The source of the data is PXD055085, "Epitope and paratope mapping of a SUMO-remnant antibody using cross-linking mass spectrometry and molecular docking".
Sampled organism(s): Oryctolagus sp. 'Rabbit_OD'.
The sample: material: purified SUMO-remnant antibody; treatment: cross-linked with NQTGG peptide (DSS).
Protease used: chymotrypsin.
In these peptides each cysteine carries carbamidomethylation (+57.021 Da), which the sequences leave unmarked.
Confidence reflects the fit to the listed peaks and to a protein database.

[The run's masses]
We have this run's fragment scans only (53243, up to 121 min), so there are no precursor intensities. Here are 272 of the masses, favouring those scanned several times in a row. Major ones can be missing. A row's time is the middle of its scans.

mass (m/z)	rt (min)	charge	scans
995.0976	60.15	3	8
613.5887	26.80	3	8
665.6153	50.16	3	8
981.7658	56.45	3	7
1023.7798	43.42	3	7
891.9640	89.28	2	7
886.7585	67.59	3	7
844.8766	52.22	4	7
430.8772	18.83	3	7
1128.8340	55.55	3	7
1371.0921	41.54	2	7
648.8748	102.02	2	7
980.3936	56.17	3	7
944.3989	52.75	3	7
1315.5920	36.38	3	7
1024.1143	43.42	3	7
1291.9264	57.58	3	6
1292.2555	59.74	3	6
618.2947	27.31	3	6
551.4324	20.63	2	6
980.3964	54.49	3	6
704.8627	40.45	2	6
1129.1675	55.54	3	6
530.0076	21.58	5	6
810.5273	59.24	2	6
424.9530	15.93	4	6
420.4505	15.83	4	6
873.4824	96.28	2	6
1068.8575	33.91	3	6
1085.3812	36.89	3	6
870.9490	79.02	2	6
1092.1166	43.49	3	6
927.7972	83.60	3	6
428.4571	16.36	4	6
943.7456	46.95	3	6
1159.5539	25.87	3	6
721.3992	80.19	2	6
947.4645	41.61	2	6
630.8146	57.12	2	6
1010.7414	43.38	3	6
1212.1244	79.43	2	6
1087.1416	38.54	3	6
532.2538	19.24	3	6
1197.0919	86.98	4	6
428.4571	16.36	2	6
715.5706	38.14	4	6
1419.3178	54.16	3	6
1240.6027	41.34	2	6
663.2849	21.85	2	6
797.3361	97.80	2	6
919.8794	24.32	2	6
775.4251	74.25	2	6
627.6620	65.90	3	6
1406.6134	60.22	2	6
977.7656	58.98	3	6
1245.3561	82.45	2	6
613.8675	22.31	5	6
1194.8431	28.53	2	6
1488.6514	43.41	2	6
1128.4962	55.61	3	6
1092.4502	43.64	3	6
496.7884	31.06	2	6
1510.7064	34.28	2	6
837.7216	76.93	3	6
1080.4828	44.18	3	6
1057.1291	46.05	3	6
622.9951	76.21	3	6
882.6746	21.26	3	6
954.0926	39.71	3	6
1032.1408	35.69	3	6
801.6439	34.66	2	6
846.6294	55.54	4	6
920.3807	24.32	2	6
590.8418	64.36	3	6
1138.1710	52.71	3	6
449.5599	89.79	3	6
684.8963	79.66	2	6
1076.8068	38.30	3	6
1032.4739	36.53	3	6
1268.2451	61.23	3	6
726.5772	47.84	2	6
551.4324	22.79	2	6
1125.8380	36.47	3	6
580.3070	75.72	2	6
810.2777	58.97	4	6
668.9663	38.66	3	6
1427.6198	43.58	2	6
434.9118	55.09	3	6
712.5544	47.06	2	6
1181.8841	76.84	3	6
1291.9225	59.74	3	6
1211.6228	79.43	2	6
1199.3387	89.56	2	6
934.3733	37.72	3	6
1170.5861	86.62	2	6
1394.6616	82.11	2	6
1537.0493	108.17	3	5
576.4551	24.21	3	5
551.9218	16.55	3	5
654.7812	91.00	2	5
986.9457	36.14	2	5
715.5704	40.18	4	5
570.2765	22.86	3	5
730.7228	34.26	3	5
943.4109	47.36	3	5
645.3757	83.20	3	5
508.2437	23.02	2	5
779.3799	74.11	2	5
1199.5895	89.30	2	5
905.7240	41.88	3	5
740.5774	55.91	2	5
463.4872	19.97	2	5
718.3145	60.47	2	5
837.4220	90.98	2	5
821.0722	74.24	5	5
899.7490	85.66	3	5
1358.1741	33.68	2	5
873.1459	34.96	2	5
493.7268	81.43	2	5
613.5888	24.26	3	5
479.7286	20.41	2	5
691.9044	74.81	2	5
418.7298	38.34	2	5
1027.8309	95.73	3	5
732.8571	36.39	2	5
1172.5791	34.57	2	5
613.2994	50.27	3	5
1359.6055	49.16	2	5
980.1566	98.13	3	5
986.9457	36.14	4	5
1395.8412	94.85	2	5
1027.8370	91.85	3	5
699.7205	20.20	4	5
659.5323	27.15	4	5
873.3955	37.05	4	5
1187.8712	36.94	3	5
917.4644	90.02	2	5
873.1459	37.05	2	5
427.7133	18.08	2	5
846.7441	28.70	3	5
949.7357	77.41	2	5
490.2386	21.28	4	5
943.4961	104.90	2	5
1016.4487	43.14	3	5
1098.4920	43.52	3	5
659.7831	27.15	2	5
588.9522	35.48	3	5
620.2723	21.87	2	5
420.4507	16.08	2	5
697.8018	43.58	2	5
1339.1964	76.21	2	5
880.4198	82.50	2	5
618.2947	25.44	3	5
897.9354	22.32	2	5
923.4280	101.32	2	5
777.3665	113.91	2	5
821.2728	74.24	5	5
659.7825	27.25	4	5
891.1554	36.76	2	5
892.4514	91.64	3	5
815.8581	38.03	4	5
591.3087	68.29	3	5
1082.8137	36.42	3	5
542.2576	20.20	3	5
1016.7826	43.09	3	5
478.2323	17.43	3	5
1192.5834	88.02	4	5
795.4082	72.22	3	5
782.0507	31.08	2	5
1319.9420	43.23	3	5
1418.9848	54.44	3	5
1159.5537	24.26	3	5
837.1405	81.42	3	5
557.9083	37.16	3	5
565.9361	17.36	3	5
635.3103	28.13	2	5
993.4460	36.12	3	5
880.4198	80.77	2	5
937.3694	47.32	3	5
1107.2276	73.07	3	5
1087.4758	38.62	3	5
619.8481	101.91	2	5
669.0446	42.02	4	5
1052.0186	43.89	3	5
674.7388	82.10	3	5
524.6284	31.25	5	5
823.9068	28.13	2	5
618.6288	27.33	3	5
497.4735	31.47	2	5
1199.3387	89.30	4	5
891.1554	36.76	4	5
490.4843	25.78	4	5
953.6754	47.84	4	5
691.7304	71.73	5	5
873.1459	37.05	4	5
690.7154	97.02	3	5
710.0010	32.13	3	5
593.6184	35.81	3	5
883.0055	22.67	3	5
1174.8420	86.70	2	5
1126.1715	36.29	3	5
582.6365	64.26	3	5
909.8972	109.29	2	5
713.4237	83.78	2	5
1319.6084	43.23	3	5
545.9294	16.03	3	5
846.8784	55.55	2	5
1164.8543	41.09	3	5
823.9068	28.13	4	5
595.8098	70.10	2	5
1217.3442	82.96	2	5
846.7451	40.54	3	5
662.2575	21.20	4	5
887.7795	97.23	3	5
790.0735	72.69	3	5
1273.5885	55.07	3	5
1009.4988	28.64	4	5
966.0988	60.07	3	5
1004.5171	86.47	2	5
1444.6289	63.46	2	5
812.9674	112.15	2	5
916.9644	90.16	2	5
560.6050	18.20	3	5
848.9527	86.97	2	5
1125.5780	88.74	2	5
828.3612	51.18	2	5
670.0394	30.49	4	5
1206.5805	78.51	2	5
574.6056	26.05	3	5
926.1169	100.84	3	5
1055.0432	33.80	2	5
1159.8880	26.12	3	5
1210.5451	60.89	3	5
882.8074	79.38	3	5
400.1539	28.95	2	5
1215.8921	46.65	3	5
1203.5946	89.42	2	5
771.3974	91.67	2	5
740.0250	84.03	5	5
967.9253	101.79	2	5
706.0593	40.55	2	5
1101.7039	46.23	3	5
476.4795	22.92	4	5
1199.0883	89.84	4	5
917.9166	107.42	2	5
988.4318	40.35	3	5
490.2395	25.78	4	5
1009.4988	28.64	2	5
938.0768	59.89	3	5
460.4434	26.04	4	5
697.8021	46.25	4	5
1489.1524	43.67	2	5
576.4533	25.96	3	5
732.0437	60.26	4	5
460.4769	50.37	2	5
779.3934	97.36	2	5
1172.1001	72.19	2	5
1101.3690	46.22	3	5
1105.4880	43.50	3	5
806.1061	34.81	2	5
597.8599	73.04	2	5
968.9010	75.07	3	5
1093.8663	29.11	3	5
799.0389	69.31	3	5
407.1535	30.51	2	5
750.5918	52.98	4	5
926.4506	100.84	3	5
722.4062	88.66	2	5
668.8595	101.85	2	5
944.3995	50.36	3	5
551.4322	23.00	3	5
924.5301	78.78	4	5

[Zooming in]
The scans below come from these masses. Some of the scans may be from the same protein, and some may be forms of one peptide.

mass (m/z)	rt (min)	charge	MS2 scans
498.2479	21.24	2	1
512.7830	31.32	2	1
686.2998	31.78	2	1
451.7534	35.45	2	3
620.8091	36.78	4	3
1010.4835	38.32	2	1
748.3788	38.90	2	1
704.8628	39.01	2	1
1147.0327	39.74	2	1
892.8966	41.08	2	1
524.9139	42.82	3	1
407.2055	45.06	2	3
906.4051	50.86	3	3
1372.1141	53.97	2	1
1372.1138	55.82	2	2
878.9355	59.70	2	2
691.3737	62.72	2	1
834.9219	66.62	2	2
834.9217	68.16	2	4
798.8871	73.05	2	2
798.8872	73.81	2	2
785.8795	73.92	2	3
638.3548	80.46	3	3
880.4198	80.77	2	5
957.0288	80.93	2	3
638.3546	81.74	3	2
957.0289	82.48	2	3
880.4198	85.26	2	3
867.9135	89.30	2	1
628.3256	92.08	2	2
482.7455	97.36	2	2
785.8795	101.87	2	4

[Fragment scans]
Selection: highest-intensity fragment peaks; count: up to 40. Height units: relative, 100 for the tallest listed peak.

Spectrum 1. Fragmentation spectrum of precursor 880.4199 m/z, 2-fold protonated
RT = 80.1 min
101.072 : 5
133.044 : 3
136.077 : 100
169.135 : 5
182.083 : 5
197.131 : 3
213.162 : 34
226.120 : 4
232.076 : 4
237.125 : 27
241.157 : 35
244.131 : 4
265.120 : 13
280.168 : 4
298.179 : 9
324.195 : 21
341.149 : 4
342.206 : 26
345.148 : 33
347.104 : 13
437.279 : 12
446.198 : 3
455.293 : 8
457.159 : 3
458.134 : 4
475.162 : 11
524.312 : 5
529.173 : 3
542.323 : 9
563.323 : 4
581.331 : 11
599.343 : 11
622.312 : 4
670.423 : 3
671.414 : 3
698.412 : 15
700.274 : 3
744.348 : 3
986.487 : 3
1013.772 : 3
Peaks accounted for: imm(Q) 101.072; imm(C(cam)) 133.044; imm(Y) 136.077; y1 182.083; a2 213.162; internal SGV-H2O 226.120; internal CA 232.076; internal TY-CO 237.125; b2 241.157; internal SGV 244.131; internal TY 265.120; b3-H2O 324.195; b3 342.206; y2 345.148; internal CAD 347.104; b4-H2O 437.279; y3 446.198; b4 455.293; internal QCAD 475.162; b5-H2O 524.312; b5 542.323; b6-H2O 581.331; b6 599.343; a7 670.423; b7 698.412
Rank 1: (+26.02)-TLTISGVQCADAATYY [fairly confident, 85%]; else none of these [doubtful, 15%]
From: Ig kappa chain V region 3547 (P01694, Oryctolagus cuniculus)

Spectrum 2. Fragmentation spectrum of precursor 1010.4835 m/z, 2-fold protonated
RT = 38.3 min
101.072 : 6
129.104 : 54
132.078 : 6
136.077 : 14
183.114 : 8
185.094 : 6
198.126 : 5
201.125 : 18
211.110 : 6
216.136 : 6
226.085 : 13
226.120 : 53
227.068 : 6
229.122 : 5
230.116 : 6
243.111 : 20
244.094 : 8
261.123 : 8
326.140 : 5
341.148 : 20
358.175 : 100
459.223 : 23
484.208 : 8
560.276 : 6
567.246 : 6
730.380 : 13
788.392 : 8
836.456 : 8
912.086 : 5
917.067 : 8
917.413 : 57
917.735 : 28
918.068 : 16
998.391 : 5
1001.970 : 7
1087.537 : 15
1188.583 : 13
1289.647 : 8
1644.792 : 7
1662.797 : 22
Peaks accounted for: imm(Q) 101.072; internal PQ-CO 198.126; a2 201.125; b2-H2O 211.110; internal SK 216.136; internal PQ 226.120; b2 229.122; internal TQ 230.116; y2-H2O 243.111; y2-NH3 244.094; y2 261.123; b3-H2O 326.140; y3-NH3 341.148; y3 358.175; y4 459.223; b5-H2O 484.208; y7 788.392; precursor-NH3^2 1001.970; y10 1087.537; y11 1188.583; y12 1289.647; b16-H2O 1644.792; b16 1662.797
Rank 1: EVDGTTQTTGIENSKTPQN [fairly confident, 90%]
From: Ig kappa-b4 chain C region (P01840, Oryctolagus cuniculus)

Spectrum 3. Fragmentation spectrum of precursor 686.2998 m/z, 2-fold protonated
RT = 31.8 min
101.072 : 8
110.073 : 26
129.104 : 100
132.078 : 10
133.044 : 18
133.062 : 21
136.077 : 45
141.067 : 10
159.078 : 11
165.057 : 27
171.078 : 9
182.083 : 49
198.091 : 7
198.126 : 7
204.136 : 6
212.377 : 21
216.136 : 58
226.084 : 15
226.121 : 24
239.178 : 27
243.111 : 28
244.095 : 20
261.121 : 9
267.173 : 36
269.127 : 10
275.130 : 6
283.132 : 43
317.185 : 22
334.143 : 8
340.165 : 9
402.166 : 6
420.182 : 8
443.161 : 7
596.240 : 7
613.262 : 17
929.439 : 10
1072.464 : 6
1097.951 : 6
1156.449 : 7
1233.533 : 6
Peaks accounted for: imm(Q) 101.072; imm(C(cam)) 133.044; imm(Y) 136.077; y1 182.083; b2-H2O 198.126; b2 216.136; y2 283.132; b3 317.185; internal PQN 340.165; y3 443.161; internal PQNSAD 613.262; b9 929.439
Rank 1: SKTPQNSADCTY [fairly confident, 90%]
From: Ig kappa-b4 chain C region (P01840, Oryctolagus cuniculus)

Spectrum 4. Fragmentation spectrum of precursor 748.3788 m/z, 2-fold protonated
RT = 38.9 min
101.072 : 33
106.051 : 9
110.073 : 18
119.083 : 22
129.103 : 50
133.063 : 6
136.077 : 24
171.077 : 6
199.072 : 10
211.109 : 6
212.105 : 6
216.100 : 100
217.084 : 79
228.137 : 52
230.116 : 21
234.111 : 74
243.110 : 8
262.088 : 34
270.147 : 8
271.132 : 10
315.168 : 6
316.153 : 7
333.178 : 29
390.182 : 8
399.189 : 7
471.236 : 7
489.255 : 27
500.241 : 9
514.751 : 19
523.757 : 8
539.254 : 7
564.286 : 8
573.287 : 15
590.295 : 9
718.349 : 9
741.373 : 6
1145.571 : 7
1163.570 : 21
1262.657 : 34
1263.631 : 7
Peaks accounted for: imm(Q) 101.072; y1 106.051; internal TQ-H2O 212.105; y2-H2O 216.100; y2-NH3 217.084; internal VQ 228.137; internal TQ 230.116; y2 234.111; b2 262.088; y3-H2O 315.168; y3-NH3 316.153; y3 333.178; b3 390.182; b4-H2O 471.236; b4 489.255; b10-H2O^2 523.757; b11-H2O^2 573.287; b5 590.295; b6 718.349; b11-H2O 1145.571; b11 1163.570; b12 1262.657
Rank 1: TCKVTQGTTSVVQS [confident, 99%]
From: Ig kappa-b4 chain C region (P01840, Oryctolagus cuniculus)

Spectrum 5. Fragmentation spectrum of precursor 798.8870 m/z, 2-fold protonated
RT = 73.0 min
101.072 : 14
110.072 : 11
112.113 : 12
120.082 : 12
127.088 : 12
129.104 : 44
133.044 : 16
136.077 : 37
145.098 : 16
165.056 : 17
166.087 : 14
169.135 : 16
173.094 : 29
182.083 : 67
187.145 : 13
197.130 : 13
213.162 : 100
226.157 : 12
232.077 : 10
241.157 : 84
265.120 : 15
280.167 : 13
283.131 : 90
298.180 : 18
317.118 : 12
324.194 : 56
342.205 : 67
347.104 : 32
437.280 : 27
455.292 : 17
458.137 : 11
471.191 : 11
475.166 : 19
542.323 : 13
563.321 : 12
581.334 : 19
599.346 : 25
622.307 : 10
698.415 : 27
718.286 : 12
Relative to scan 1, the neutral mass is about 163.07 Da lighter. The peaks in common include that scan's b2, b3, b4, b5, b6, b7 and y1. Moved by the same mass: that scan's y3 to 283.131 (y2 here).
Peaks accounted for: imm(Q) 101.072; imm(C(cam)) 133.044; imm(Y) 136.077; internal AT-CO 145.098; internal AT 173.094; y1 182.083; a2 213.162; internal CA 232.077; b2 241.157; y2-H2O 265.120; y2 283.131; b3-H2O 324.194; b3 342.205; internal CAD 347.104; b4-H2O 437.280; b4 455.292; internal QCAD 475.166; b5 542.323; b6-H2O 581.334; b6 599.346; b7 698.415
Rank 1: (+26.02)-TLTISGVQCADAATY [fairly confident, 90%]
From: Ig kappa chain V region 3547 (P01694, Oryctolagus cuniculus)

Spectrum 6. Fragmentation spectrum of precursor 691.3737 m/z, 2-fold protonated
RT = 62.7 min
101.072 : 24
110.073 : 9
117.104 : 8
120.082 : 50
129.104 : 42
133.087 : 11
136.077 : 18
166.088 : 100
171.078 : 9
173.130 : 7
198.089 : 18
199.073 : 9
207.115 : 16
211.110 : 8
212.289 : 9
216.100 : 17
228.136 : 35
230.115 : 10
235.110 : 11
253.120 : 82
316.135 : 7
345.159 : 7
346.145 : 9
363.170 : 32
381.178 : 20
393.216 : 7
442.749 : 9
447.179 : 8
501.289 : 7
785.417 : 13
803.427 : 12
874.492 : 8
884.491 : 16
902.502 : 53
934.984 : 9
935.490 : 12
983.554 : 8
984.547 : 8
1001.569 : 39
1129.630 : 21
Peaks accounted for: imm(Q) 101.072; imm(F) 120.082; y1 166.088; internal QS-H2O 198.089; internal QS 216.100; internal VQ 228.136; internal TQ 230.115; y2-H2O 235.110; y2 253.120; y3-H2O 363.170; y3 381.178; b8-H2O^2 393.216; b9-H2O^2 442.749; b10^2 501.289; b8-H2O 785.417; b8 803.427; b9-H2O 884.491; b9 902.502; b10-H2O 983.554; b10-NH3 984.547; b10 1001.569; b11 1129.630
Rank 1: KVTQGTTSVVQSF [fairly confident, 90%]
From: Ig kappa-b4 chain C region (P01840, Oryctolagus cuniculus)

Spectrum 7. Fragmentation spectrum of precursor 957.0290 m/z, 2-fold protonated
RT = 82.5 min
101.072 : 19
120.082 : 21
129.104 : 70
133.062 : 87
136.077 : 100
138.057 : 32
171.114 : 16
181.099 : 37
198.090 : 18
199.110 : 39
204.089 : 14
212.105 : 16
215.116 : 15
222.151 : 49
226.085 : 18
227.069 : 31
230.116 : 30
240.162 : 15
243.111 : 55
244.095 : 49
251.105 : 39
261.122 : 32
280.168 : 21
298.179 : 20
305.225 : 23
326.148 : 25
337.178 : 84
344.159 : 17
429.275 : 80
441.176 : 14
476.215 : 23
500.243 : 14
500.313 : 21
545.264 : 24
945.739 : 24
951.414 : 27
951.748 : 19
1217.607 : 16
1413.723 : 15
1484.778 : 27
Peaks accounted for: imm(F) 120.082; y4 429.275; y5 500.313; b13 1217.607; b15 1413.723; b16 1484.778
Rank 1: AFGGGTEVVVKGDPVAPTVL [tentative, 45%]; else none of these [tentative, 55%]
From: IgM light chain (A0A1Y1B9K3, Oryctolagus cuniculus), if the peptide is right

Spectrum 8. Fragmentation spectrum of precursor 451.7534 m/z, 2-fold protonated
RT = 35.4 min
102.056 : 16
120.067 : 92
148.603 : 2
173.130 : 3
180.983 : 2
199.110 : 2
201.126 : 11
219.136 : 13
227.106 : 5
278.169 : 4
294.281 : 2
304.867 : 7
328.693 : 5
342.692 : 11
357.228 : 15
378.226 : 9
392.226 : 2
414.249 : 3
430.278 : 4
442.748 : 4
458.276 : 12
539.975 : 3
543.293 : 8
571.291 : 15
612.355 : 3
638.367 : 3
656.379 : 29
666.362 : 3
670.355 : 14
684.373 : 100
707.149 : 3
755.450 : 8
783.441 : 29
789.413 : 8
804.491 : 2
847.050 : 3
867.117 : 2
Peaks accounted for: y1-H2O 102.056; y1 120.067; a2 173.130; internal TP 199.110; b2 201.126; y2 219.136; internal PE 227.106; b5^2 278.169; b6^2 342.692; b3 357.228; b7^2 392.226; precursor-H2O^2 442.748; b4 458.276; a6 656.379; b6-H2O 666.362; b6 684.373; a7 755.450; b7 783.441; y7 789.413
Rank 1: ISRTPEVT [fairly confident, 90%]

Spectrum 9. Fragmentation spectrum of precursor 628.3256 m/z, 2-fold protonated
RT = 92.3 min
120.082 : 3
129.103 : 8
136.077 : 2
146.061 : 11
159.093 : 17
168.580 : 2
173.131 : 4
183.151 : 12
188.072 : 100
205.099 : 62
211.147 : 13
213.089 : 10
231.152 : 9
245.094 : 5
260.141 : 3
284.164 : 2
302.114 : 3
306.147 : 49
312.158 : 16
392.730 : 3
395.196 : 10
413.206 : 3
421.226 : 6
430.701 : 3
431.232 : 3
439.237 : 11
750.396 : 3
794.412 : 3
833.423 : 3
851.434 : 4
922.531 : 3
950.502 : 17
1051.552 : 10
Peaks accounted for: imm(F) 120.082; imm(Y) 136.077; imm(W) 159.093; y1 205.099; internal PD 213.089; y2 306.147; internal PDV 312.158; internal PDVT 413.206; b3-H2O 421.226; b3 439.237; b6 750.396; b7-H2O 833.423; b7 851.434; b8 950.502; b9 1051.552
Rank 1: KYFPDVTVTW [confident, 99%]
From: Ig kappa-b4 chain C region (P01840, Oryctolagus cuniculus)

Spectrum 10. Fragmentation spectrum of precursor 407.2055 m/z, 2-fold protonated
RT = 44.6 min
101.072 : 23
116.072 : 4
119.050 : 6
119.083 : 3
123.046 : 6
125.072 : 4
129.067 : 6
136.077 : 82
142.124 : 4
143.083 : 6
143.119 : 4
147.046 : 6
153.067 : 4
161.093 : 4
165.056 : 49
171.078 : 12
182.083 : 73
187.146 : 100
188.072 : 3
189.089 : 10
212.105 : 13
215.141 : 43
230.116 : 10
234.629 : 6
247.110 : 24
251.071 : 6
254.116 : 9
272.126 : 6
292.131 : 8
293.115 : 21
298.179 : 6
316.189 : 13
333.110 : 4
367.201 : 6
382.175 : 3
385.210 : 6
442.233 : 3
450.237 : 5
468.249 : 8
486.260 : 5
Peaks accounted for: imm(Q) 101.072; imm(Y) 136.077; internal TS-CO 161.093; internal TS-H2O 171.078; y1 182.083; a2 187.146; internal TS 189.089; internal TQ-H2O 212.105; b2 215.141; internal TQ 230.116; y2-H2O 292.131; y2-NH3 293.115; b3-H2O 298.179; b3 316.189; b4-H2O 385.210; b5-H2O 486.260
Rank 1: TLTSTQY [fairly confident, 85%]; else none of these [doubtful, 15%]
From: Ig kappa-b4 chain C region (P01840, Oryctolagus cuniculus)

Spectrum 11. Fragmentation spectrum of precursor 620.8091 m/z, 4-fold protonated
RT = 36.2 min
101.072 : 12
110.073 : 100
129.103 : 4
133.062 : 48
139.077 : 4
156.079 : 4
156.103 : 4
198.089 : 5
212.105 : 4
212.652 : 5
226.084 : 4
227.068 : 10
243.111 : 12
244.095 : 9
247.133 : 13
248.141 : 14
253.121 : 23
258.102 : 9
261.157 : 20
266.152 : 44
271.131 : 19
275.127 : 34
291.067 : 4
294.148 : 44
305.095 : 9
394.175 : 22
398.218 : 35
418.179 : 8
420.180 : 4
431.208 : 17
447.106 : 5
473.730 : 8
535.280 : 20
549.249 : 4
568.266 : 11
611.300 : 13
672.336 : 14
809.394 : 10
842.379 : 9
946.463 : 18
Peaks accounted for: none
Rank 1: unidentified

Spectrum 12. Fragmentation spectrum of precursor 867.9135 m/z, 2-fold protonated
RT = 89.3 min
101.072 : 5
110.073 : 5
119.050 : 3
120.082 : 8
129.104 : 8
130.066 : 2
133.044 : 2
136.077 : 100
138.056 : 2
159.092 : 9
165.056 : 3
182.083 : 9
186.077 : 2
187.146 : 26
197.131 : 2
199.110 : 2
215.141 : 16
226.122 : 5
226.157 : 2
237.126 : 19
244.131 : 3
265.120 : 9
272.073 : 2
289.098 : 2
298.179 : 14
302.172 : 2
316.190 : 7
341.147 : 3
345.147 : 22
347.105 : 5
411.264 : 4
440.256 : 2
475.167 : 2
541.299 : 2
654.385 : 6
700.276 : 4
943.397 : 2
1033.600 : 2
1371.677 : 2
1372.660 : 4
Peaks accounted for: imm(Q) 101.072; imm(C(cam)) 133.044; imm(Y) 136.077; y1 182.083; a2 187.146; b2-H2O 197.131; b2 215.141; internal TY-CO 237.126; internal SGV 244.131; internal TY 265.120; internal QC 289.098; b3-H2O 298.179; internal TIS 302.172; b3 316.190; y2 345.147; internal CAD 347.105; b4-H2O 411.264; b7-H2O 654.385; b14-H2O 1371.677; b14-NH3 1372.660
Rank 1: TLTISGVQCADAATYY via the M+1 peak [fairly confident, 85%]; else none of these [doubtful, 15%]
From: Ig kappa chain V region 3547 (P01694, Oryctolagus cuniculus)

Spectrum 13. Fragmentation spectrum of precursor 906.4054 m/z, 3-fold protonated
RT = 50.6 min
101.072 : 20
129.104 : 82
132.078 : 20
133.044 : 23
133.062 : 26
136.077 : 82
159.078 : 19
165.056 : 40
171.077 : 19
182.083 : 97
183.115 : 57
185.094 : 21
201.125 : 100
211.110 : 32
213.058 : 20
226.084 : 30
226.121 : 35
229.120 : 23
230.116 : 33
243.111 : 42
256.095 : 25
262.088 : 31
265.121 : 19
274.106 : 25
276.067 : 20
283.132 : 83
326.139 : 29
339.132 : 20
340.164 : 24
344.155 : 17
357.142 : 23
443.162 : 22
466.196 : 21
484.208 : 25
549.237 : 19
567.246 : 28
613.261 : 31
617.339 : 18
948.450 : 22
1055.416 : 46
Compared with scan 3, this peptide measures about 1345.61 Da heavier. Recurring here: that scan's y1, y2 and y3.
Peaks accounted for: imm(Q) 101.072; imm(C(cam)) 133.044; imm(Y) 136.077; internal GT 159.078; y1 182.083; a2 201.125; b2-H2O 211.110; internal PQ 226.121; b2 229.120; internal TQ 230.116; internal QN 243.111; internal DGT-H2O 256.095; internal CT 262.088; y2-H2O 265.121; internal DGT 274.106; internal DC 276.067; y2 283.132; b3-H2O 326.139; internal PQN 340.164; y3 443.162; b5-H2O 484.208; internal PQNSAD 613.261; y9 1055.416
Rank 1: EVDGTTQTTGIENSKTPQNSADCTY [tentative, 60%]; else none of these [tentative, 40%]
From: Ig kappa-b4 chain C region (P01840, Oryctolagus cuniculus), if the peptide is right

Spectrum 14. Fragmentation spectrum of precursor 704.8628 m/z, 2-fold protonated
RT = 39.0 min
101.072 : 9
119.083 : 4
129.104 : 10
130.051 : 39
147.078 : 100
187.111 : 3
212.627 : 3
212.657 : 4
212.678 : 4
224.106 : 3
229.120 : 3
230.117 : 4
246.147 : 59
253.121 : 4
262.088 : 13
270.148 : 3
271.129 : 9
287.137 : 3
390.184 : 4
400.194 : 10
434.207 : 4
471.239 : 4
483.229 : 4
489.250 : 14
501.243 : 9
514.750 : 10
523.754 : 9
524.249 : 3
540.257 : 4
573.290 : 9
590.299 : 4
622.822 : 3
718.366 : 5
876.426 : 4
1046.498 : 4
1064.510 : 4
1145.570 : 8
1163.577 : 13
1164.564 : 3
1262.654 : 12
Relative to scan 4, this peptide measures about 87.03 Da lighter. Shared peaks include that scan's b2, b3, b4, b5, b11 and b12. Moved by the same mass: scan 4's y2 to 147.078 (y1 here), y3 to 246.147 (y2 here).
Peaks accounted for: imm(Q) 101.072; y1-NH3 130.051; y1 147.078; internal SV 187.111; y2-NH3 229.120; internal TQ 230.117; y2 246.147; b2 262.088; internal TQG 287.137; b3 390.184; b4-H2O 471.239; b4 489.250; b10-H2O^2 523.754; b10-NH3^2 524.249; b11-H2O^2 573.290; b5 590.299; b12-H2O^2 622.822; b6 718.366; b8 876.426; b10-H2O 1046.498; b10 1064.510; b11-H2O 1145.570; b11 1163.577; b12 1262.654
Rank 1: TCKVTQGTTSVVQ [confident, 99%]
From: Ig kappa-b4 chain C region (P01840, Oryctolagus cuniculus)

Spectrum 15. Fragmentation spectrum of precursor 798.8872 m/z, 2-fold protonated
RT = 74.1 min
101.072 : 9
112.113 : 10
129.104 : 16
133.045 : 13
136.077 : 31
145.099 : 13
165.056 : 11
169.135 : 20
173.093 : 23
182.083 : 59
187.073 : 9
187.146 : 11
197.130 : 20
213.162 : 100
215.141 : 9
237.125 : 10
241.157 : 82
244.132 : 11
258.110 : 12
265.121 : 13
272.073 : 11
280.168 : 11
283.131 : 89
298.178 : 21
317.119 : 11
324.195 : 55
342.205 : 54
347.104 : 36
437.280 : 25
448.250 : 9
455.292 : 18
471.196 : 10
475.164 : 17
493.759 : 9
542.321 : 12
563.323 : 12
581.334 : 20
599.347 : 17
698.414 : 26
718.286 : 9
Same precursor as scan 5. Shared peaks include scan 5's b2, b3, b4, b5, b6, b7, y1 and y2.
Peaks accounted for: imm(Q) 101.072; imm(C(cam)) 133.045; imm(Y) 136.077; internal AT-CO 145.099; internal AT 173.093; y1 182.083; internal AD 187.073; internal LT-CO 187.146; internal LT-H2O 197.130; a2 213.162; internal LT 215.141; b2 241.157; internal SGV 244.132; internal ADA 258.110; y2-H2O 265.121; y2 283.131; b3-H2O 324.195; b3 342.205; internal CAD 347.104; b4-H2O 437.280; b4 455.292; internal QCAD 475.164; b5 542.321; b6-H2O 581.334; b6 599.347; b7 698.414
Rank 1: (+26.02)-TLTISGVQCADAATY [fairly confident, 90%]
From: Ig kappa chain V region 3547 (P01694, Oryctolagus cuniculus)

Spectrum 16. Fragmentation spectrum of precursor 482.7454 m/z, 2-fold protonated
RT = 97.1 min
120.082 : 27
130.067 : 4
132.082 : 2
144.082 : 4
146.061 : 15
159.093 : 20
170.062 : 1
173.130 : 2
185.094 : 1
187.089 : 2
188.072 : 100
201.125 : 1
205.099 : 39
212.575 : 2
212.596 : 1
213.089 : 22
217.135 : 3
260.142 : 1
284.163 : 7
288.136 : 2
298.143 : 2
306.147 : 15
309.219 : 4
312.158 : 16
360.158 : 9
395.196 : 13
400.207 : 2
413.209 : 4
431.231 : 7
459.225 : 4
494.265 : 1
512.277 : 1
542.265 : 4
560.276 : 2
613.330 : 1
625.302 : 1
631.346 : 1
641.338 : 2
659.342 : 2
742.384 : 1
Relative to scan 9, the neutral mass is about 291.16 Da lighter. The peaks in common include scan 9's y1 and y2. Shifted by that mass: that scan's b6 to 459.225 (b4 here), b7 to 560.276 (b5 here), b8 to 659.342 (b6 here).
Peaks accounted for: imm(F) 120.082; imm(W) 159.093; y1-H2O 187.089; y1 205.099; a2 217.135; y2-H2O 288.136; y2 306.147; internal PDV 312.158; b3 360.158; internal PDVT 413.209; a4 431.231; b4 459.225; internal PDVTV 512.277; b5-H2O 542.265; b5 560.276; a6 631.346; b6-H2O 641.338; b6 659.342; b7-H2O 742.384
Rank 1: FPDVTVTW [confident, 99%]
From: Ig kappa-b4 chain C region (P01840, Oryctolagus cuniculus)

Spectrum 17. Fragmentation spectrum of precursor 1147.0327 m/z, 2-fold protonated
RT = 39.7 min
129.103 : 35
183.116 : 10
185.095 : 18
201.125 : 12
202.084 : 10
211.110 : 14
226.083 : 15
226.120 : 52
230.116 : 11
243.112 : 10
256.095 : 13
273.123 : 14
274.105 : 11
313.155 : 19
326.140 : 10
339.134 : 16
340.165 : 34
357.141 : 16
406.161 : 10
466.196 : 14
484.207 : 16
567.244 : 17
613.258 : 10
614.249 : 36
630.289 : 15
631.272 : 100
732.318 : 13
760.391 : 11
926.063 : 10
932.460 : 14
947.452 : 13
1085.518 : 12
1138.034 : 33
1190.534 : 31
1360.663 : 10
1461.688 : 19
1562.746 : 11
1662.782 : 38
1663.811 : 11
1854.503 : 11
Against scan 2, the neutral mass is about 273.10 Da heavier. Recurring here: scan 2's b16. Moved by the same mass: that scan's y3 to 631.272 (y6 here), y4 to 732.318 (y7 here), y10 to 1360.663 (y13 here), y11 to 1461.688 (y14 here), y12 to 1562.746 (y15 here).
Peaks accounted for: a2 201.125; internal NS 202.084; b2-H2O 211.110; internal PQ 226.120; internal TQ 230.116; internal QN 243.112; internal NSA 273.123; y3-H2O 274.105; b3-H2O 326.140; internal PQN 340.165; y4 406.161; b5-H2O 484.207; y6-H2O 613.258; y6-NH3 614.249; y6 631.272; y7 732.318; y9 947.452; b11-H2O 1085.518; precursor-H2O^2 1138.034; y11 1190.534; y13 1360.663; y14 1461.688; y15 1562.746; b16 1662.782
Rank 1: EVDGTTQTTGIENSKTPQNSAD [fairly confident, 90%]
From: Ig kappa-b4 chain C region (P01840, Oryctolagus cuniculus)

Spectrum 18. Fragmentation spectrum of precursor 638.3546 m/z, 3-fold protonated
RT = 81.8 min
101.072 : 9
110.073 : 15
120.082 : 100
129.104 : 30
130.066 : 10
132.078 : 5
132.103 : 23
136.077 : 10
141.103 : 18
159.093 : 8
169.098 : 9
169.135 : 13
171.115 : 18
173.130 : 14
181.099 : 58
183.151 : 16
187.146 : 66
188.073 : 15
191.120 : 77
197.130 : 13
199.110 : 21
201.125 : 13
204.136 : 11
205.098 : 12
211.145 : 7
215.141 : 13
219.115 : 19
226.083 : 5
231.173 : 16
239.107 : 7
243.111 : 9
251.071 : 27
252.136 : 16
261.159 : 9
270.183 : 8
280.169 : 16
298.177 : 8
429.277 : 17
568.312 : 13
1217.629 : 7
Peaks accounted for: imm(F) 120.082; y1 132.103; a2 191.120; b2 219.115; y2 231.173; internal PTV-H2O 280.169; internal PTV 298.177; y4 429.277; b13 1217.629
Rank 1: AFGGGTEVVVKGDPVAPTVL [fairly confident, 90%]
From: IgM light chain (A0A1Y1B9K3, Oryctolagus cuniculus)

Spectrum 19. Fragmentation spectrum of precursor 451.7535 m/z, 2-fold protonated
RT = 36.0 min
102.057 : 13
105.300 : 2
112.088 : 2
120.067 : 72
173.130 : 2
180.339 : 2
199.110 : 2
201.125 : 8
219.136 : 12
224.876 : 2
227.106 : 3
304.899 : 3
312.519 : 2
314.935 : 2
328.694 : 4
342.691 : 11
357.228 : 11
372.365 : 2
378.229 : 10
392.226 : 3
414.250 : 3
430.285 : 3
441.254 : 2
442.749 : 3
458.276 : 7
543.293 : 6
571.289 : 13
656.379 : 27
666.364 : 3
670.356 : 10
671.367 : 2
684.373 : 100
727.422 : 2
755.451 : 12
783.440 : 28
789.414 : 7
The same precursor as scan 8. The peaks in common include scan 8's b4, b6, b6^2, b7, b7^2, y1, y2 and y7.
Peaks accounted for: y1-H2O 102.057; imm(R-NH3) 112.088; y1 120.067; a2 173.130; internal TP 199.110; b2 201.125; y2 219.136; internal PE 227.106; b6^2 342.691; b3 357.228; b7^2 392.226; a4 430.285; b4-NH3 441.254; precursor-H2O^2 442.749; b4 458.276; a6 656.379; b6-H2O 666.364; b6 684.373; a7 755.451; b7 783.440; y7 789.414
Rank 1: ISRTPEVT [fairly confident, 90%]

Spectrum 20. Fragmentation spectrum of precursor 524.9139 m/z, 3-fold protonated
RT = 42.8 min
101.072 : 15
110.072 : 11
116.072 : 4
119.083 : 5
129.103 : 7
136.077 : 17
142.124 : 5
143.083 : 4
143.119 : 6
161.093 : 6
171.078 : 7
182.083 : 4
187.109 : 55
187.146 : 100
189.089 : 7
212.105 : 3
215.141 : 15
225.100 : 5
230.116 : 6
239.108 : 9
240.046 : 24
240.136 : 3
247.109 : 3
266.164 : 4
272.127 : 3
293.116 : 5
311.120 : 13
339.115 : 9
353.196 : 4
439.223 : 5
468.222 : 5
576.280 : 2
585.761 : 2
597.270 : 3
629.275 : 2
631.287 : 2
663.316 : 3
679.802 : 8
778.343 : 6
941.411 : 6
Peaks accounted for: imm(Q) 101.072; imm(H) 110.072; imm(Y) 136.077; internal TS-CO 161.093; internal TS-H2O 171.078; y1 182.083; a2 187.146; internal TS 189.089; internal TQ-H2O 212.105; b2 215.141; internal SH 225.100; internal TQ 230.116; internal HK 266.164; y2-H2O 293.116; internal SHK 353.196; y3 439.223; internal N(+0.98)SHK 468.222; y4 576.280; y9^2 585.761; y10^2 629.275; y5 663.316; y11^2 679.802; y6 778.343; y7 941.411
Rank 1: TLTSTQYN(+0.98)SHKEY [confident, 99%]
From: Ig kappa-b4 chain C region (P01840, Oryctolagus cuniculus)

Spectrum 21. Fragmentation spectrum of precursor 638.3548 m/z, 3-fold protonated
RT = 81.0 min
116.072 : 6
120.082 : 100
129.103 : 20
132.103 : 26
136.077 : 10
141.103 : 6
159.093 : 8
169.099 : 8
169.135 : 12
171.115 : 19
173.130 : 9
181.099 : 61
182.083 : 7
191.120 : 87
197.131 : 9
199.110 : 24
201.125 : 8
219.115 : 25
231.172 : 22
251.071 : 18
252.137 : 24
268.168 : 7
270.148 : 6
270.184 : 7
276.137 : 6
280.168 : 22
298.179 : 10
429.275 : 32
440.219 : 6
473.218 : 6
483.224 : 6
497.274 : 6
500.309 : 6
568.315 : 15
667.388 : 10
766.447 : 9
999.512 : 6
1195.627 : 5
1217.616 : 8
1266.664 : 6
Same precursor as scan 18. Recurring here: that scan's b2, y1, y2 and y4.
Peaks accounted for: imm(F) 120.082; y1 132.103; internal AP-CO 141.103; internal AP 169.099; internal PV-CO 169.135; internal VA 171.115; internal TV-CO 173.130; internal PT-H2O 181.099; a2 191.120; internal PV 197.131; internal PT 199.110; internal TV 201.125; b2 219.115; y2 231.172; internal APT-H2O 252.137; internal PVA 268.168; internal APT 270.148; b3 276.137; internal PTV-H2O 280.168; internal PTV 298.179; y4 429.275; b6-H2O 473.218; y5 500.309
Rank 1: AFGGGTEVVVKGDPVAPTVL [fairly confident, 90%]
From: IgM light chain (A0A1Y1B9K3, Oryctolagus cuniculus)

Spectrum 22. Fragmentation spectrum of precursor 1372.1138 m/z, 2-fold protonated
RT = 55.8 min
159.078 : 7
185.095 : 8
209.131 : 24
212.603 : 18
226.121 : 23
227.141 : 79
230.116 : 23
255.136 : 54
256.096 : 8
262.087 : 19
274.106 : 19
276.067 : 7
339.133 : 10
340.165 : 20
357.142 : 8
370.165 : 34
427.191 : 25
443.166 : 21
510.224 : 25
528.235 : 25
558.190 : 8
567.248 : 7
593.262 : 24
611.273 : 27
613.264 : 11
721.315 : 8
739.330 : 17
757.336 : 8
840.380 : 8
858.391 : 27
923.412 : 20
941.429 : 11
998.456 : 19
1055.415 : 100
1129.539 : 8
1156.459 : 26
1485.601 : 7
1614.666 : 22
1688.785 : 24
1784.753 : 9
Peaks accounted for: internal GT 159.078; internal PQ 226.121; a2 227.141; internal TQ 230.116; b2 255.136; internal CT 262.087; internal DGT 274.106; internal DC 276.067; internal PQN 340.165; b3 370.165; y3 443.166; b5-H2O 510.224; b5 528.235; y4 558.190; b6-H2O 611.273; internal PQNSAD 613.264; b7-H2O 739.330; b7 757.336; b8-H2O 840.380; b8 858.391; b9-H2O 941.429; b10-H2O 998.456; y9 1055.415; b11 1129.539; y10 1156.459; y13 1485.601; y14 1614.666; b16 1688.785; y16 1784.753
Rank 1: (+26.02)-EVDGTTQTTGIENSKTPQNSADCTY [fairly confident, 90%]
From: Ig kappa-b4 chain C region (P01840, Oryctolagus cuniculus)

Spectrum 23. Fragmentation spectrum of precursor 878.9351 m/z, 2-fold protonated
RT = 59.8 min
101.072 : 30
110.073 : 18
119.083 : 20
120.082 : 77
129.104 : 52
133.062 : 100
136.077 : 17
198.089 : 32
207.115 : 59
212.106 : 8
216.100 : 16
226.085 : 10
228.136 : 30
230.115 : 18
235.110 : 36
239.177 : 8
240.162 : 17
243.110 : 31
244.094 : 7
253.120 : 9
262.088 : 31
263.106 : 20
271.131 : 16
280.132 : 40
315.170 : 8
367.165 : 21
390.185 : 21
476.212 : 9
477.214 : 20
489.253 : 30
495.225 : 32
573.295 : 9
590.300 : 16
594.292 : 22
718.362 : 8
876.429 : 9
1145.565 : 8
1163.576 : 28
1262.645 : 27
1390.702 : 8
Against scan 4, this peptide measures about 261.11 Da heavier. Recurring here: that scan's b2, b3, b4, b5, b6, b11 and b12. Shifted by that mass: that scan's y1 to 367.165 (y3 here), y2 to 495.225 (y4 here), y3 to 594.292 (y5 here).
Peaks accounted for: imm(Q) 101.072; imm(F) 120.082; y1 133.062; internal QS-H2O 198.089; internal SF-CO 207.115; internal TQ-H2O 212.106; internal QS 216.100; internal VQ 228.136; internal TQ 230.115; internal SF 235.110; b2 262.088; y2-NH3 263.106; y2 280.132; internal VQS 315.170; y3 367.165; b3 390.185; y4-H2O 477.214; b4 489.253; y4 495.225; b11-H2O^2 573.295; b5 590.300; y5 594.292; b6 718.362; b8 876.429; b11-H2O 1145.565; b11 1163.576; b12 1262.645; b13 1390.702
Rank 1: TCKVTQGTTSVVQSFN [confident, 99%]
From: Ig kappa-b4 chain C region (P01840, Oryctolagus cuniculus)

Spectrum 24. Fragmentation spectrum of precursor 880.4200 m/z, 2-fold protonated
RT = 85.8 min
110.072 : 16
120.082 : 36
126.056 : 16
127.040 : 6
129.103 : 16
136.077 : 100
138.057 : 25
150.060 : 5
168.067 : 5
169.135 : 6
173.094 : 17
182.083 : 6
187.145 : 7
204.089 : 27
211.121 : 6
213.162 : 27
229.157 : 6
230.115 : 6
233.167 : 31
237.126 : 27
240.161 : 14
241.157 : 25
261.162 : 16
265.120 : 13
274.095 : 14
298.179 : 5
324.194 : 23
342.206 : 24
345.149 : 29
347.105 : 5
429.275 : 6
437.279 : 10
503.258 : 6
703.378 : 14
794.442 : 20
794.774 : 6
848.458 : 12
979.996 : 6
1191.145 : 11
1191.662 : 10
Peaks accounted for: imm(Y) 136.077; y1 182.083; a2 213.162; b2 241.157; b3-H2O 324.194; b3 342.206; y2 345.149; internal CAD 347.105; b4-H2O 437.279
Rank 1: (+26.02)-TLTISGVQCADAATYY [tentative, 40%]; else none of these [tentative, 60%]
From: Ig kappa chain V region 3547 (P01694, Oryctolagus cuniculus), if the peptide is right

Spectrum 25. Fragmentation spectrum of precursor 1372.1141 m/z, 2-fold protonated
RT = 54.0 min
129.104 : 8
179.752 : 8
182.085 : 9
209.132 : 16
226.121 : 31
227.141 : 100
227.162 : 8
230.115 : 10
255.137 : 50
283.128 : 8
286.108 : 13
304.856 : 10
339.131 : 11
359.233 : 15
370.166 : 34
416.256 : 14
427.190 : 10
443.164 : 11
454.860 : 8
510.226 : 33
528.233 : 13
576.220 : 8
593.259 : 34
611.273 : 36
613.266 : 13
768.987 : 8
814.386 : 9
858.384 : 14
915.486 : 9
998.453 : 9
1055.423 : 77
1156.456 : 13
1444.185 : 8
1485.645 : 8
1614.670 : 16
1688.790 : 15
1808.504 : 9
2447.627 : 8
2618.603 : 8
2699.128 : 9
Same precursor as scan 22, but 2 min earlier. Shared peaks include scan 22's b3, b5, b8, b16, y3, y9, y10 and y14.
Peaks accounted for: y1 182.085; internal PQ 226.121; a2 227.141; internal TQ 230.115; b2 255.137; y2 283.128; b3 370.166; b4 427.190; y3 443.164; b5-H2O 510.226; b5 528.233; b6-H2O 611.273; internal PQNSAD 613.266; b8 858.384; b10-H2O 998.453; y9 1055.423; y10 1156.456; y13 1485.645; y14 1614.670; b16 1688.790
Rank 1: (+26.02)-EVDGTTQTTGIENSKTPQNSADCTY [fairly confident, 90%]
From: Ig kappa-b4 chain C region (P01840, Oryctolagus cuniculus)

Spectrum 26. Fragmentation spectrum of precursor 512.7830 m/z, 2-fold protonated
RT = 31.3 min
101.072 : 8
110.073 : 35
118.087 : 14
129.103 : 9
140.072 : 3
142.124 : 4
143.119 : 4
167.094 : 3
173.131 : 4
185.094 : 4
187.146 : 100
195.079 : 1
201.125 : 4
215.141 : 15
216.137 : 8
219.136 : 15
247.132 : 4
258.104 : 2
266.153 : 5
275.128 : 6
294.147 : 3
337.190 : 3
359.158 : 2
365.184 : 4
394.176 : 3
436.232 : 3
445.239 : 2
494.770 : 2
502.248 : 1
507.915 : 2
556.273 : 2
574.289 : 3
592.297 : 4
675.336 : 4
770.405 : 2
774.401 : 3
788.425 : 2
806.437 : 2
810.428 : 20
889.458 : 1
Peaks accounted for: y1 118.087; a2 187.146; y2-H2O 201.125; b2 215.141; internal SK 216.137; y2 219.136; b9-H2O^2 445.239; b8-H2O 788.425; b8 806.437; y8 810.428
Rank 1: TISKTSSTTV [leaning, 70%]; else none of these [doubtful, 30%]
From: IgG heavy chain VDJ region (A0A1Y1BE12, Oryctolagus cuniculus), if the peptide is right

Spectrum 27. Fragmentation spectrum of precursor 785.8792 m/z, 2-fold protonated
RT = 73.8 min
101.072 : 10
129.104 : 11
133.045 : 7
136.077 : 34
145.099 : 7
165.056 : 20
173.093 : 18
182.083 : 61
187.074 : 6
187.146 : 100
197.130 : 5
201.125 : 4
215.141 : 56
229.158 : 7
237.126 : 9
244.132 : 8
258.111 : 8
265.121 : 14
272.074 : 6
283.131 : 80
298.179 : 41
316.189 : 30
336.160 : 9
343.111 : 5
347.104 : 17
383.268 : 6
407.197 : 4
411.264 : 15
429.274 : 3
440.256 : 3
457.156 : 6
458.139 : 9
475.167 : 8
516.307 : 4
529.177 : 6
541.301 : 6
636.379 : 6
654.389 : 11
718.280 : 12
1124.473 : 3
Relative to scan 5, this peptide measures about 26.02 Da lighter. Shared peaks include scan 5's y1 and y2. Moved by the same mass: scan 5's b2 to 215.141, b3 to 316.189, b4 to 429.274, b5 to 516.307.
Peaks accounted for: imm(Q) 101.072; imm(C(cam)) 133.045; imm(Y) 136.077; internal AT-CO 145.099; internal AT 173.093; y1 182.083; internal AD 187.074; a2 187.146; b2-H2O 197.130; internal IS 201.125; b2 215.141; internal SGV 244.132; internal ADA 258.111; y2-H2O 265.121; y2 283.131; b3-H2O 298.179; b3 316.189; y3-H2O 336.160; internal CAD 347.104; y4-H2O 407.197; b4-H2O 411.264; b4 429.274; internal QCAD 475.167; b5 516.307; b7-H2O 654.389; y11-H2O 1124.473
Rank 1: TLTISGVQCADAATY [fairly confident, 90%]
From: Ig kappa chain V region 3547 (P01694, Oryctolagus cuniculus)

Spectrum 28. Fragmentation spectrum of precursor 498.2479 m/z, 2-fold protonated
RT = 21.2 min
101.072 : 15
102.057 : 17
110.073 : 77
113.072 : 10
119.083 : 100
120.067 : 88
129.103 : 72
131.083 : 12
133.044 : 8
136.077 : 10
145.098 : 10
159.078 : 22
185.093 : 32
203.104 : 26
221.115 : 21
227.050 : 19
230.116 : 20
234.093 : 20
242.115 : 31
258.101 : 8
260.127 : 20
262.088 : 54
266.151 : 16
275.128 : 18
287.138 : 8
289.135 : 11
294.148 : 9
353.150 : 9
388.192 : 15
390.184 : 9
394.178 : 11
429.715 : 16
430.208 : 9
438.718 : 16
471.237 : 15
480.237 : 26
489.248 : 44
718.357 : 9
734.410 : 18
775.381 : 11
Compared with scan 14, this peptide measures about 413.23 Da lighter. Shared peaks include that scan's b2, b3, b4 and b6.
Peaks accounted for: imm(Q) 101.072; y1-H2O 102.057; y1 120.067; internal GT-CO 131.083; imm(C(cam)) 133.044; internal GT 159.078; y2-H2O 203.104; y2 221.115; internal TQ 230.116; a2 234.093; y3-H2O 260.127; b2 262.088; b5-NH3^2 287.138; internal CK 289.135; b7^2 388.192; b3 390.184; b8-H2O^2 429.715; b8-NH3^2 430.208; b8^2 438.718; b4-H2O 471.237; b4 489.248; b6 718.357; y7 734.410; b7 775.381
Rank 1: TCKVTQGTT [confident, 99%]
From: Ig kappa-b4 chain C region (P01840, Oryctolagus cuniculus)

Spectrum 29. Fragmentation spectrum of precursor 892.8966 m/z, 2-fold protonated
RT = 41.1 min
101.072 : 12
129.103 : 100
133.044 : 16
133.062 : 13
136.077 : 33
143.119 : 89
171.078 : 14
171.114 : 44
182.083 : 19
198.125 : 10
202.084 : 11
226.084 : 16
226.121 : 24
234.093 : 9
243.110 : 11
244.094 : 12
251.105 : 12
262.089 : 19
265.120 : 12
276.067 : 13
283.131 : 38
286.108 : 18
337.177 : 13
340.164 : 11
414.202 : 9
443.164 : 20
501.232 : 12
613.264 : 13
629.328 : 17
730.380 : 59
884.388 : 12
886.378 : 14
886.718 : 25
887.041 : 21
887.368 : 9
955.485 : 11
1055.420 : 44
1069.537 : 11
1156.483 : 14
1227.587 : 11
Relative to scan 3, the neutral mass is about 413.19 Da heavier. Shared peaks include that scan's y1, y2 and y3. Shifted by that mass: scan 3's b2 to 629.328 (b6 here), b3 to 730.380 (b7 here).
Peaks accounted for: imm(Q) 101.072; imm(C(cam)) 133.044; imm(Y) 136.077; a2 143.119; b2 171.114; y1 182.083; internal PQ-CO 198.125; internal NS 202.084; internal EN-H2O 226.084; internal PQ 226.121; internal CT-CO 234.093; internal QN 243.110; internal EN 244.094; internal CT 262.089; y2-H2O 265.120; internal DC 276.067; y2 283.131; internal PQN 340.164; b4 414.202; y3 443.164; b5 501.232; internal PQNSAD 613.264; b6 629.328; b7 730.380; precursor-NH3^2 884.388; b9 955.485; y9 1055.420; b10 1069.537
Rank 1: GIENSKTPQNSADCTY [confident, 99%]
From: Ig kappa-b4 chain C region (P01840, Oryctolagus cuniculus)

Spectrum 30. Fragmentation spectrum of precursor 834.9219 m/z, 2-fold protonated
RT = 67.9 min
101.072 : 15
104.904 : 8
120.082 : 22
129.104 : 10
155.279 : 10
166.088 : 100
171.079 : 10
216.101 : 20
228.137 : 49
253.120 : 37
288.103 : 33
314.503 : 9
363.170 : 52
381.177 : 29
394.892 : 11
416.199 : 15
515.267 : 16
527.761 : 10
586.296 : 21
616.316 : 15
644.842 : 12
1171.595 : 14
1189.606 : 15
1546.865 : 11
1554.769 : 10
Against scan 6, the neutral mass is about 287.10 Da heavier. The peaks in common include scan 6's y1, y2 and y3. Moved by the same mass, divided by the ion's charge: that scan's b9 to 1189.606 (b11 here), b10^2 to 644.842 (b12^2 here).
Peaks accounted for: imm(Q) 101.072; imm(F) 120.082; y1 166.088; internal QS 216.101; internal VQ 228.137; y2 253.120; b2 288.103; y3-H2O 363.170; y3 381.177; b3 416.199; b4 515.267; b11-H2O^2 586.296; b5 616.316; b12^2 644.842; b11-H2O 1171.595; b11 1189.606
Rank 1: (+26.02)-TCKVTQGTTSVVQSF [fairly confident, 85%]; else none of these [doubtful, 15%]
From: Ig kappa-b4 chain C region (P01840, Oryctolagus cuniculus)

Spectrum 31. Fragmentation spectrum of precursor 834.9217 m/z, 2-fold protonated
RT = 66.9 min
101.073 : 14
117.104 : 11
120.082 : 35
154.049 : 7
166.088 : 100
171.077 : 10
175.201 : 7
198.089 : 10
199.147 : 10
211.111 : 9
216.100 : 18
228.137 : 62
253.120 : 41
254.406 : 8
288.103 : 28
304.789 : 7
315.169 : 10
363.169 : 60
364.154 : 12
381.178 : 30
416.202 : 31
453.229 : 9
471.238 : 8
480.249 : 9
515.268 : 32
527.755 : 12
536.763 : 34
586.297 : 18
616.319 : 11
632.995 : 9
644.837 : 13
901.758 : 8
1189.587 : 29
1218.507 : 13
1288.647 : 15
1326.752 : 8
The same precursor as scan 30. Recurring here: scan 30's b3, b4, b5, b11, b12^2, y1, y2 and y3.
Peaks accounted for: imm(Q) 101.073; imm(F) 120.082; y1 166.088; internal QS-H2O 198.089; internal VV 199.147; internal QS 216.100; internal VQ 228.137; y2 253.120; b2 288.103; internal VQS 315.169; y3-H2O 363.169; y3-NH3 364.154; y3 381.178; b3 416.202; y4 480.249; b4 515.268; b10-H2O^2 536.763; b11-H2O^2 586.297; b5 616.319; b12^2 644.837; b11 1189.587; b12 1288.647
Rank 1: (+26.02)-TCKVTQGTTSVVQSF [fairly confident, 85%]; else none of these [doubtful, 15%]
From: Ig kappa-b4 chain C region (P01840, Oryctolagus cuniculus)

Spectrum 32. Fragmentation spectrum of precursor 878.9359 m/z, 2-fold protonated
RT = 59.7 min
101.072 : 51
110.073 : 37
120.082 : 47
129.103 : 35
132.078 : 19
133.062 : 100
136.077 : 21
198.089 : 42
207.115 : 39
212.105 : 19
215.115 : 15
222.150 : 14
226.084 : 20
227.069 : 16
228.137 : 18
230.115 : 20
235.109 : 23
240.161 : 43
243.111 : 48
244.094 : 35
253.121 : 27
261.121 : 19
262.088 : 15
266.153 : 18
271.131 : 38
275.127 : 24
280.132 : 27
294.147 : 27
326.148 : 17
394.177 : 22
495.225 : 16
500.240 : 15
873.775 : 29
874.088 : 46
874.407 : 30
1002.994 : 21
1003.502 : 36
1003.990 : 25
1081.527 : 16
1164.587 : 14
Peaks accounted for: imm(Q) 101.072; imm(F) 120.082; y1 133.062; b2 262.088; y2 280.132; y4 495.225
Rank 1: TCKVTQGTTSVVQSFN [doubtful, 35%]; else none of these [leaning, 65%]
From: Ig kappa-b4 chain C region (P01840, Oryctolagus cuniculus), if the peptide is right

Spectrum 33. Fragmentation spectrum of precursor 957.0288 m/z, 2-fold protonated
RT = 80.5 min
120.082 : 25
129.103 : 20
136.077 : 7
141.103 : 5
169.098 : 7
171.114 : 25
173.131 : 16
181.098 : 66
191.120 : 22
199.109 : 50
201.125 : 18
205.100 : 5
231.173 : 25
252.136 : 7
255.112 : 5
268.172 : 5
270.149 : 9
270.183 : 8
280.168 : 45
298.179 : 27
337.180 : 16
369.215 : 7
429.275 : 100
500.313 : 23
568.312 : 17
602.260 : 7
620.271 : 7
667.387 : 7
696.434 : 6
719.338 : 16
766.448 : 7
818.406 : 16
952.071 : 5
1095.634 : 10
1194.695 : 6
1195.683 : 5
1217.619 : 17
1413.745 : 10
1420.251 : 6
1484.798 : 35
The same neutral mass as scan 21, at another charge and at about the same time. Shared peaks include that scan's y2, y4 and y5.
Peaks accounted for: imm(F) 120.082; internal AP-CO 141.103; internal AP 169.098; internal VA 171.114; internal TV-CO 173.131; internal PT-H2O 181.098; a2 191.120; internal PT 199.109; internal TV 201.125; internal FG 205.100; y2 231.173; internal APT-H2O 252.136; internal APT 270.149; internal PTV-H2O 280.168; internal PTV 298.179; internal VAPT 369.215; y4 429.275; y5 500.313; b7-H2O 602.260; b7 620.271; y7 696.434; b8 719.338; b9 818.406; y11 1095.634; y12 1194.695; b13 1217.619; b15 1413.745; b16 1484.798
Rank 1: AFGGGTEVVVKGDPVAPTVL [fairly confident, 90%]
From: IgM light chain (A0A1Y1B9K3, Oryctolagus cuniculus)

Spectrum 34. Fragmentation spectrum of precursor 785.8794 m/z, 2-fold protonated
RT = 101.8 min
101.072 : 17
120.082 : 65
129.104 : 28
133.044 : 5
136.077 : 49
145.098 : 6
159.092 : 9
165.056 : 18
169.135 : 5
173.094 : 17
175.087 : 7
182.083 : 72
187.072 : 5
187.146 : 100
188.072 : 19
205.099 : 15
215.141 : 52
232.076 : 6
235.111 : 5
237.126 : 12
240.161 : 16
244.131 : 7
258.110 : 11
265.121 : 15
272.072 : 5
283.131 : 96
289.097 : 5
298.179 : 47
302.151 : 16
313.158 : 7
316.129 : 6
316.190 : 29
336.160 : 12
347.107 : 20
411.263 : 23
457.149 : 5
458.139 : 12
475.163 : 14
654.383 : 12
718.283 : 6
Same precursor as scan 27, but 28 min later. Recurring here: that scan's b2, b3, y1 and y2.
Peaks accounted for: imm(Q) 101.072; imm(C(cam)) 133.044; imm(Y) 136.077; internal AT-CO 145.098; internal AT 173.094; y1 182.083; internal AD 187.072; a2 187.146; b2 215.141; internal CA 232.076; internal SGV 244.131; internal ADA 258.110; y2-H2O 265.121; y2 283.131; internal QC 289.097; b3-H2O 298.179; b3 316.190; y3-H2O 336.160; b4-H2O 411.263; internal QCAD 475.163; b7-H2O 654.383
Rank 1: TLTISGVQCADAATY [fairly confident, 90%]
From: Ig kappa chain V region 3547 (P01694, Oryctolagus cuniculus)

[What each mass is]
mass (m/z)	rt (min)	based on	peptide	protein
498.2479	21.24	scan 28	TCKVTQGTT	Ig kappa-b4 chain C region (P01840)
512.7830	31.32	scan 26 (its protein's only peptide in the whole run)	TISKTSSTTV (uncertain)	IgG heavy chain VDJ region (A0A1Y1BE12), if the peptide is right (rests on one peptide)
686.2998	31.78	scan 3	SKTPQNSADCTY	Ig kappa-b4 chain C region (P01840)
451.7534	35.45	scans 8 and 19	ISRTPEVT	-
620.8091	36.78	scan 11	no label	-
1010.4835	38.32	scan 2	EVDGTTQTTGIENSKTPQN	Ig kappa-b4 chain C region (P01840)
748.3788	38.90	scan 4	TCKVTQGTTSVVQS	Ig kappa-b4 chain C region (P01840)
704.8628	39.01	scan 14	TCKVTQGTTSVVQ	Ig kappa-b4 chain C region (P01840)
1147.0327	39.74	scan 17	EVDGTTQTTGIENSKTPQNSAD	Ig kappa-b4 chain C region (P01840)
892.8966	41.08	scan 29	GIENSKTPQNSADCTY	Ig kappa-b4 chain C region (P01840)
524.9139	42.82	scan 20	TLTSTQYN(+0.98)SHKEY	Ig kappa-b4 chain C region (P01840)
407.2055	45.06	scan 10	TLTSTQY	Ig kappa-b4 chain C region (P01840)
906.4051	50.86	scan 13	EVDGTTQTTGIENSKTPQNSADCTY (uncertain)	Ig kappa-b4 chain C region (P01840), if the peptide is right
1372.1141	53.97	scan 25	(+26.02)-EVDGTTQTTGIENSKTPQNSADCTY	Ig kappa-b4 chain C region (P01840)
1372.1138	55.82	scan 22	(+26.02)-EVDGTTQTTGIENSKTPQNSADCTY	Ig kappa-b4 chain C region (P01840)
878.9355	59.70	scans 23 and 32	TCKVTQGTTSVVQSFN	Ig kappa-b4 chain C region (P01840)
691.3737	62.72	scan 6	KVTQGTTSVVQSF	Ig kappa-b4 chain C region (P01840)
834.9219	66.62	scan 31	(+26.02)-TCKVTQGTTSVVQSF	Ig kappa-b4 chain C region (P01840)
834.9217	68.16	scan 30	(+26.02)-TCKVTQGTTSVVQSF	Ig kappa-b4 chain C region (P01840)
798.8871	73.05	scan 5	(+26.02)-TLTISGVQCADAATY	Ig kappa chain V region 3547 (P01694)
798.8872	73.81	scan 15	(+26.02)-TLTISGVQCADAATY	Ig kappa chain V region 3547 (P01694)
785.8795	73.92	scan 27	TLTISGVQCADAATY	Ig kappa chain V region 3547 (P01694)
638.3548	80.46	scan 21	AFGGGTEVVVKGDPVAPTVL	IgM light chain (A0A1Y1B9K3)
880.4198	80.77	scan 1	(+26.02)-TLTISGVQCADAATYY	Ig kappa chain V region 3547 (P01694)
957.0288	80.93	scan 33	AFGGGTEVVVKGDPVAPTVL	IgM light chain (A0A1Y1B9K3)
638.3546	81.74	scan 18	AFGGGTEVVVKGDPVAPTVL	IgM light chain (A0A1Y1B9K3)
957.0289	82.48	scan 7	AFGGGTEVVVKGDPVAPTVL (only a guess)	IgM light chain (A0A1Y1B9K3), if the peptide is right
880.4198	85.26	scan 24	(+26.02)-TLTISGVQCADAATYY (only a guess)	Ig kappa chain V region 3547 (P01694), if the peptide is right
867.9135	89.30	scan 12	TLTISGVQCADAATYY via the M+1 peak	Ig kappa chain V region 3547 (P01694)
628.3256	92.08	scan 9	KYFPDVTVTW	Ig kappa-b4 chain C region (P01840)
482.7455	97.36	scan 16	FPDVTVTW	Ig kappa-b4 chain C region (P01840)
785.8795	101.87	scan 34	TLTISGVQCADAATY	Ig kappa chain V region 3547 (P01694)

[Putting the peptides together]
- Scans 1, 5, 12, 15, 27 and 34: 2 peptides of Ig kappa chain V region 3547 (P01694, Oryctolagus cuniculus). These scans cover residues 72-87 of its 110 residues. Scan 24 may belong here too.
- Scans 2, 3, 4, 6, 9, 10, 14, 16, 17, 20, 22, 23, 25, 28, 29, 30 and 31: 15 peptides of Ig kappa-b4 chain C region (P01840, Oryctolagus cuniculus). These scans cover residues 30-64 and 71-99 of its 103 residues. Scans 13 and 32 may belong here too.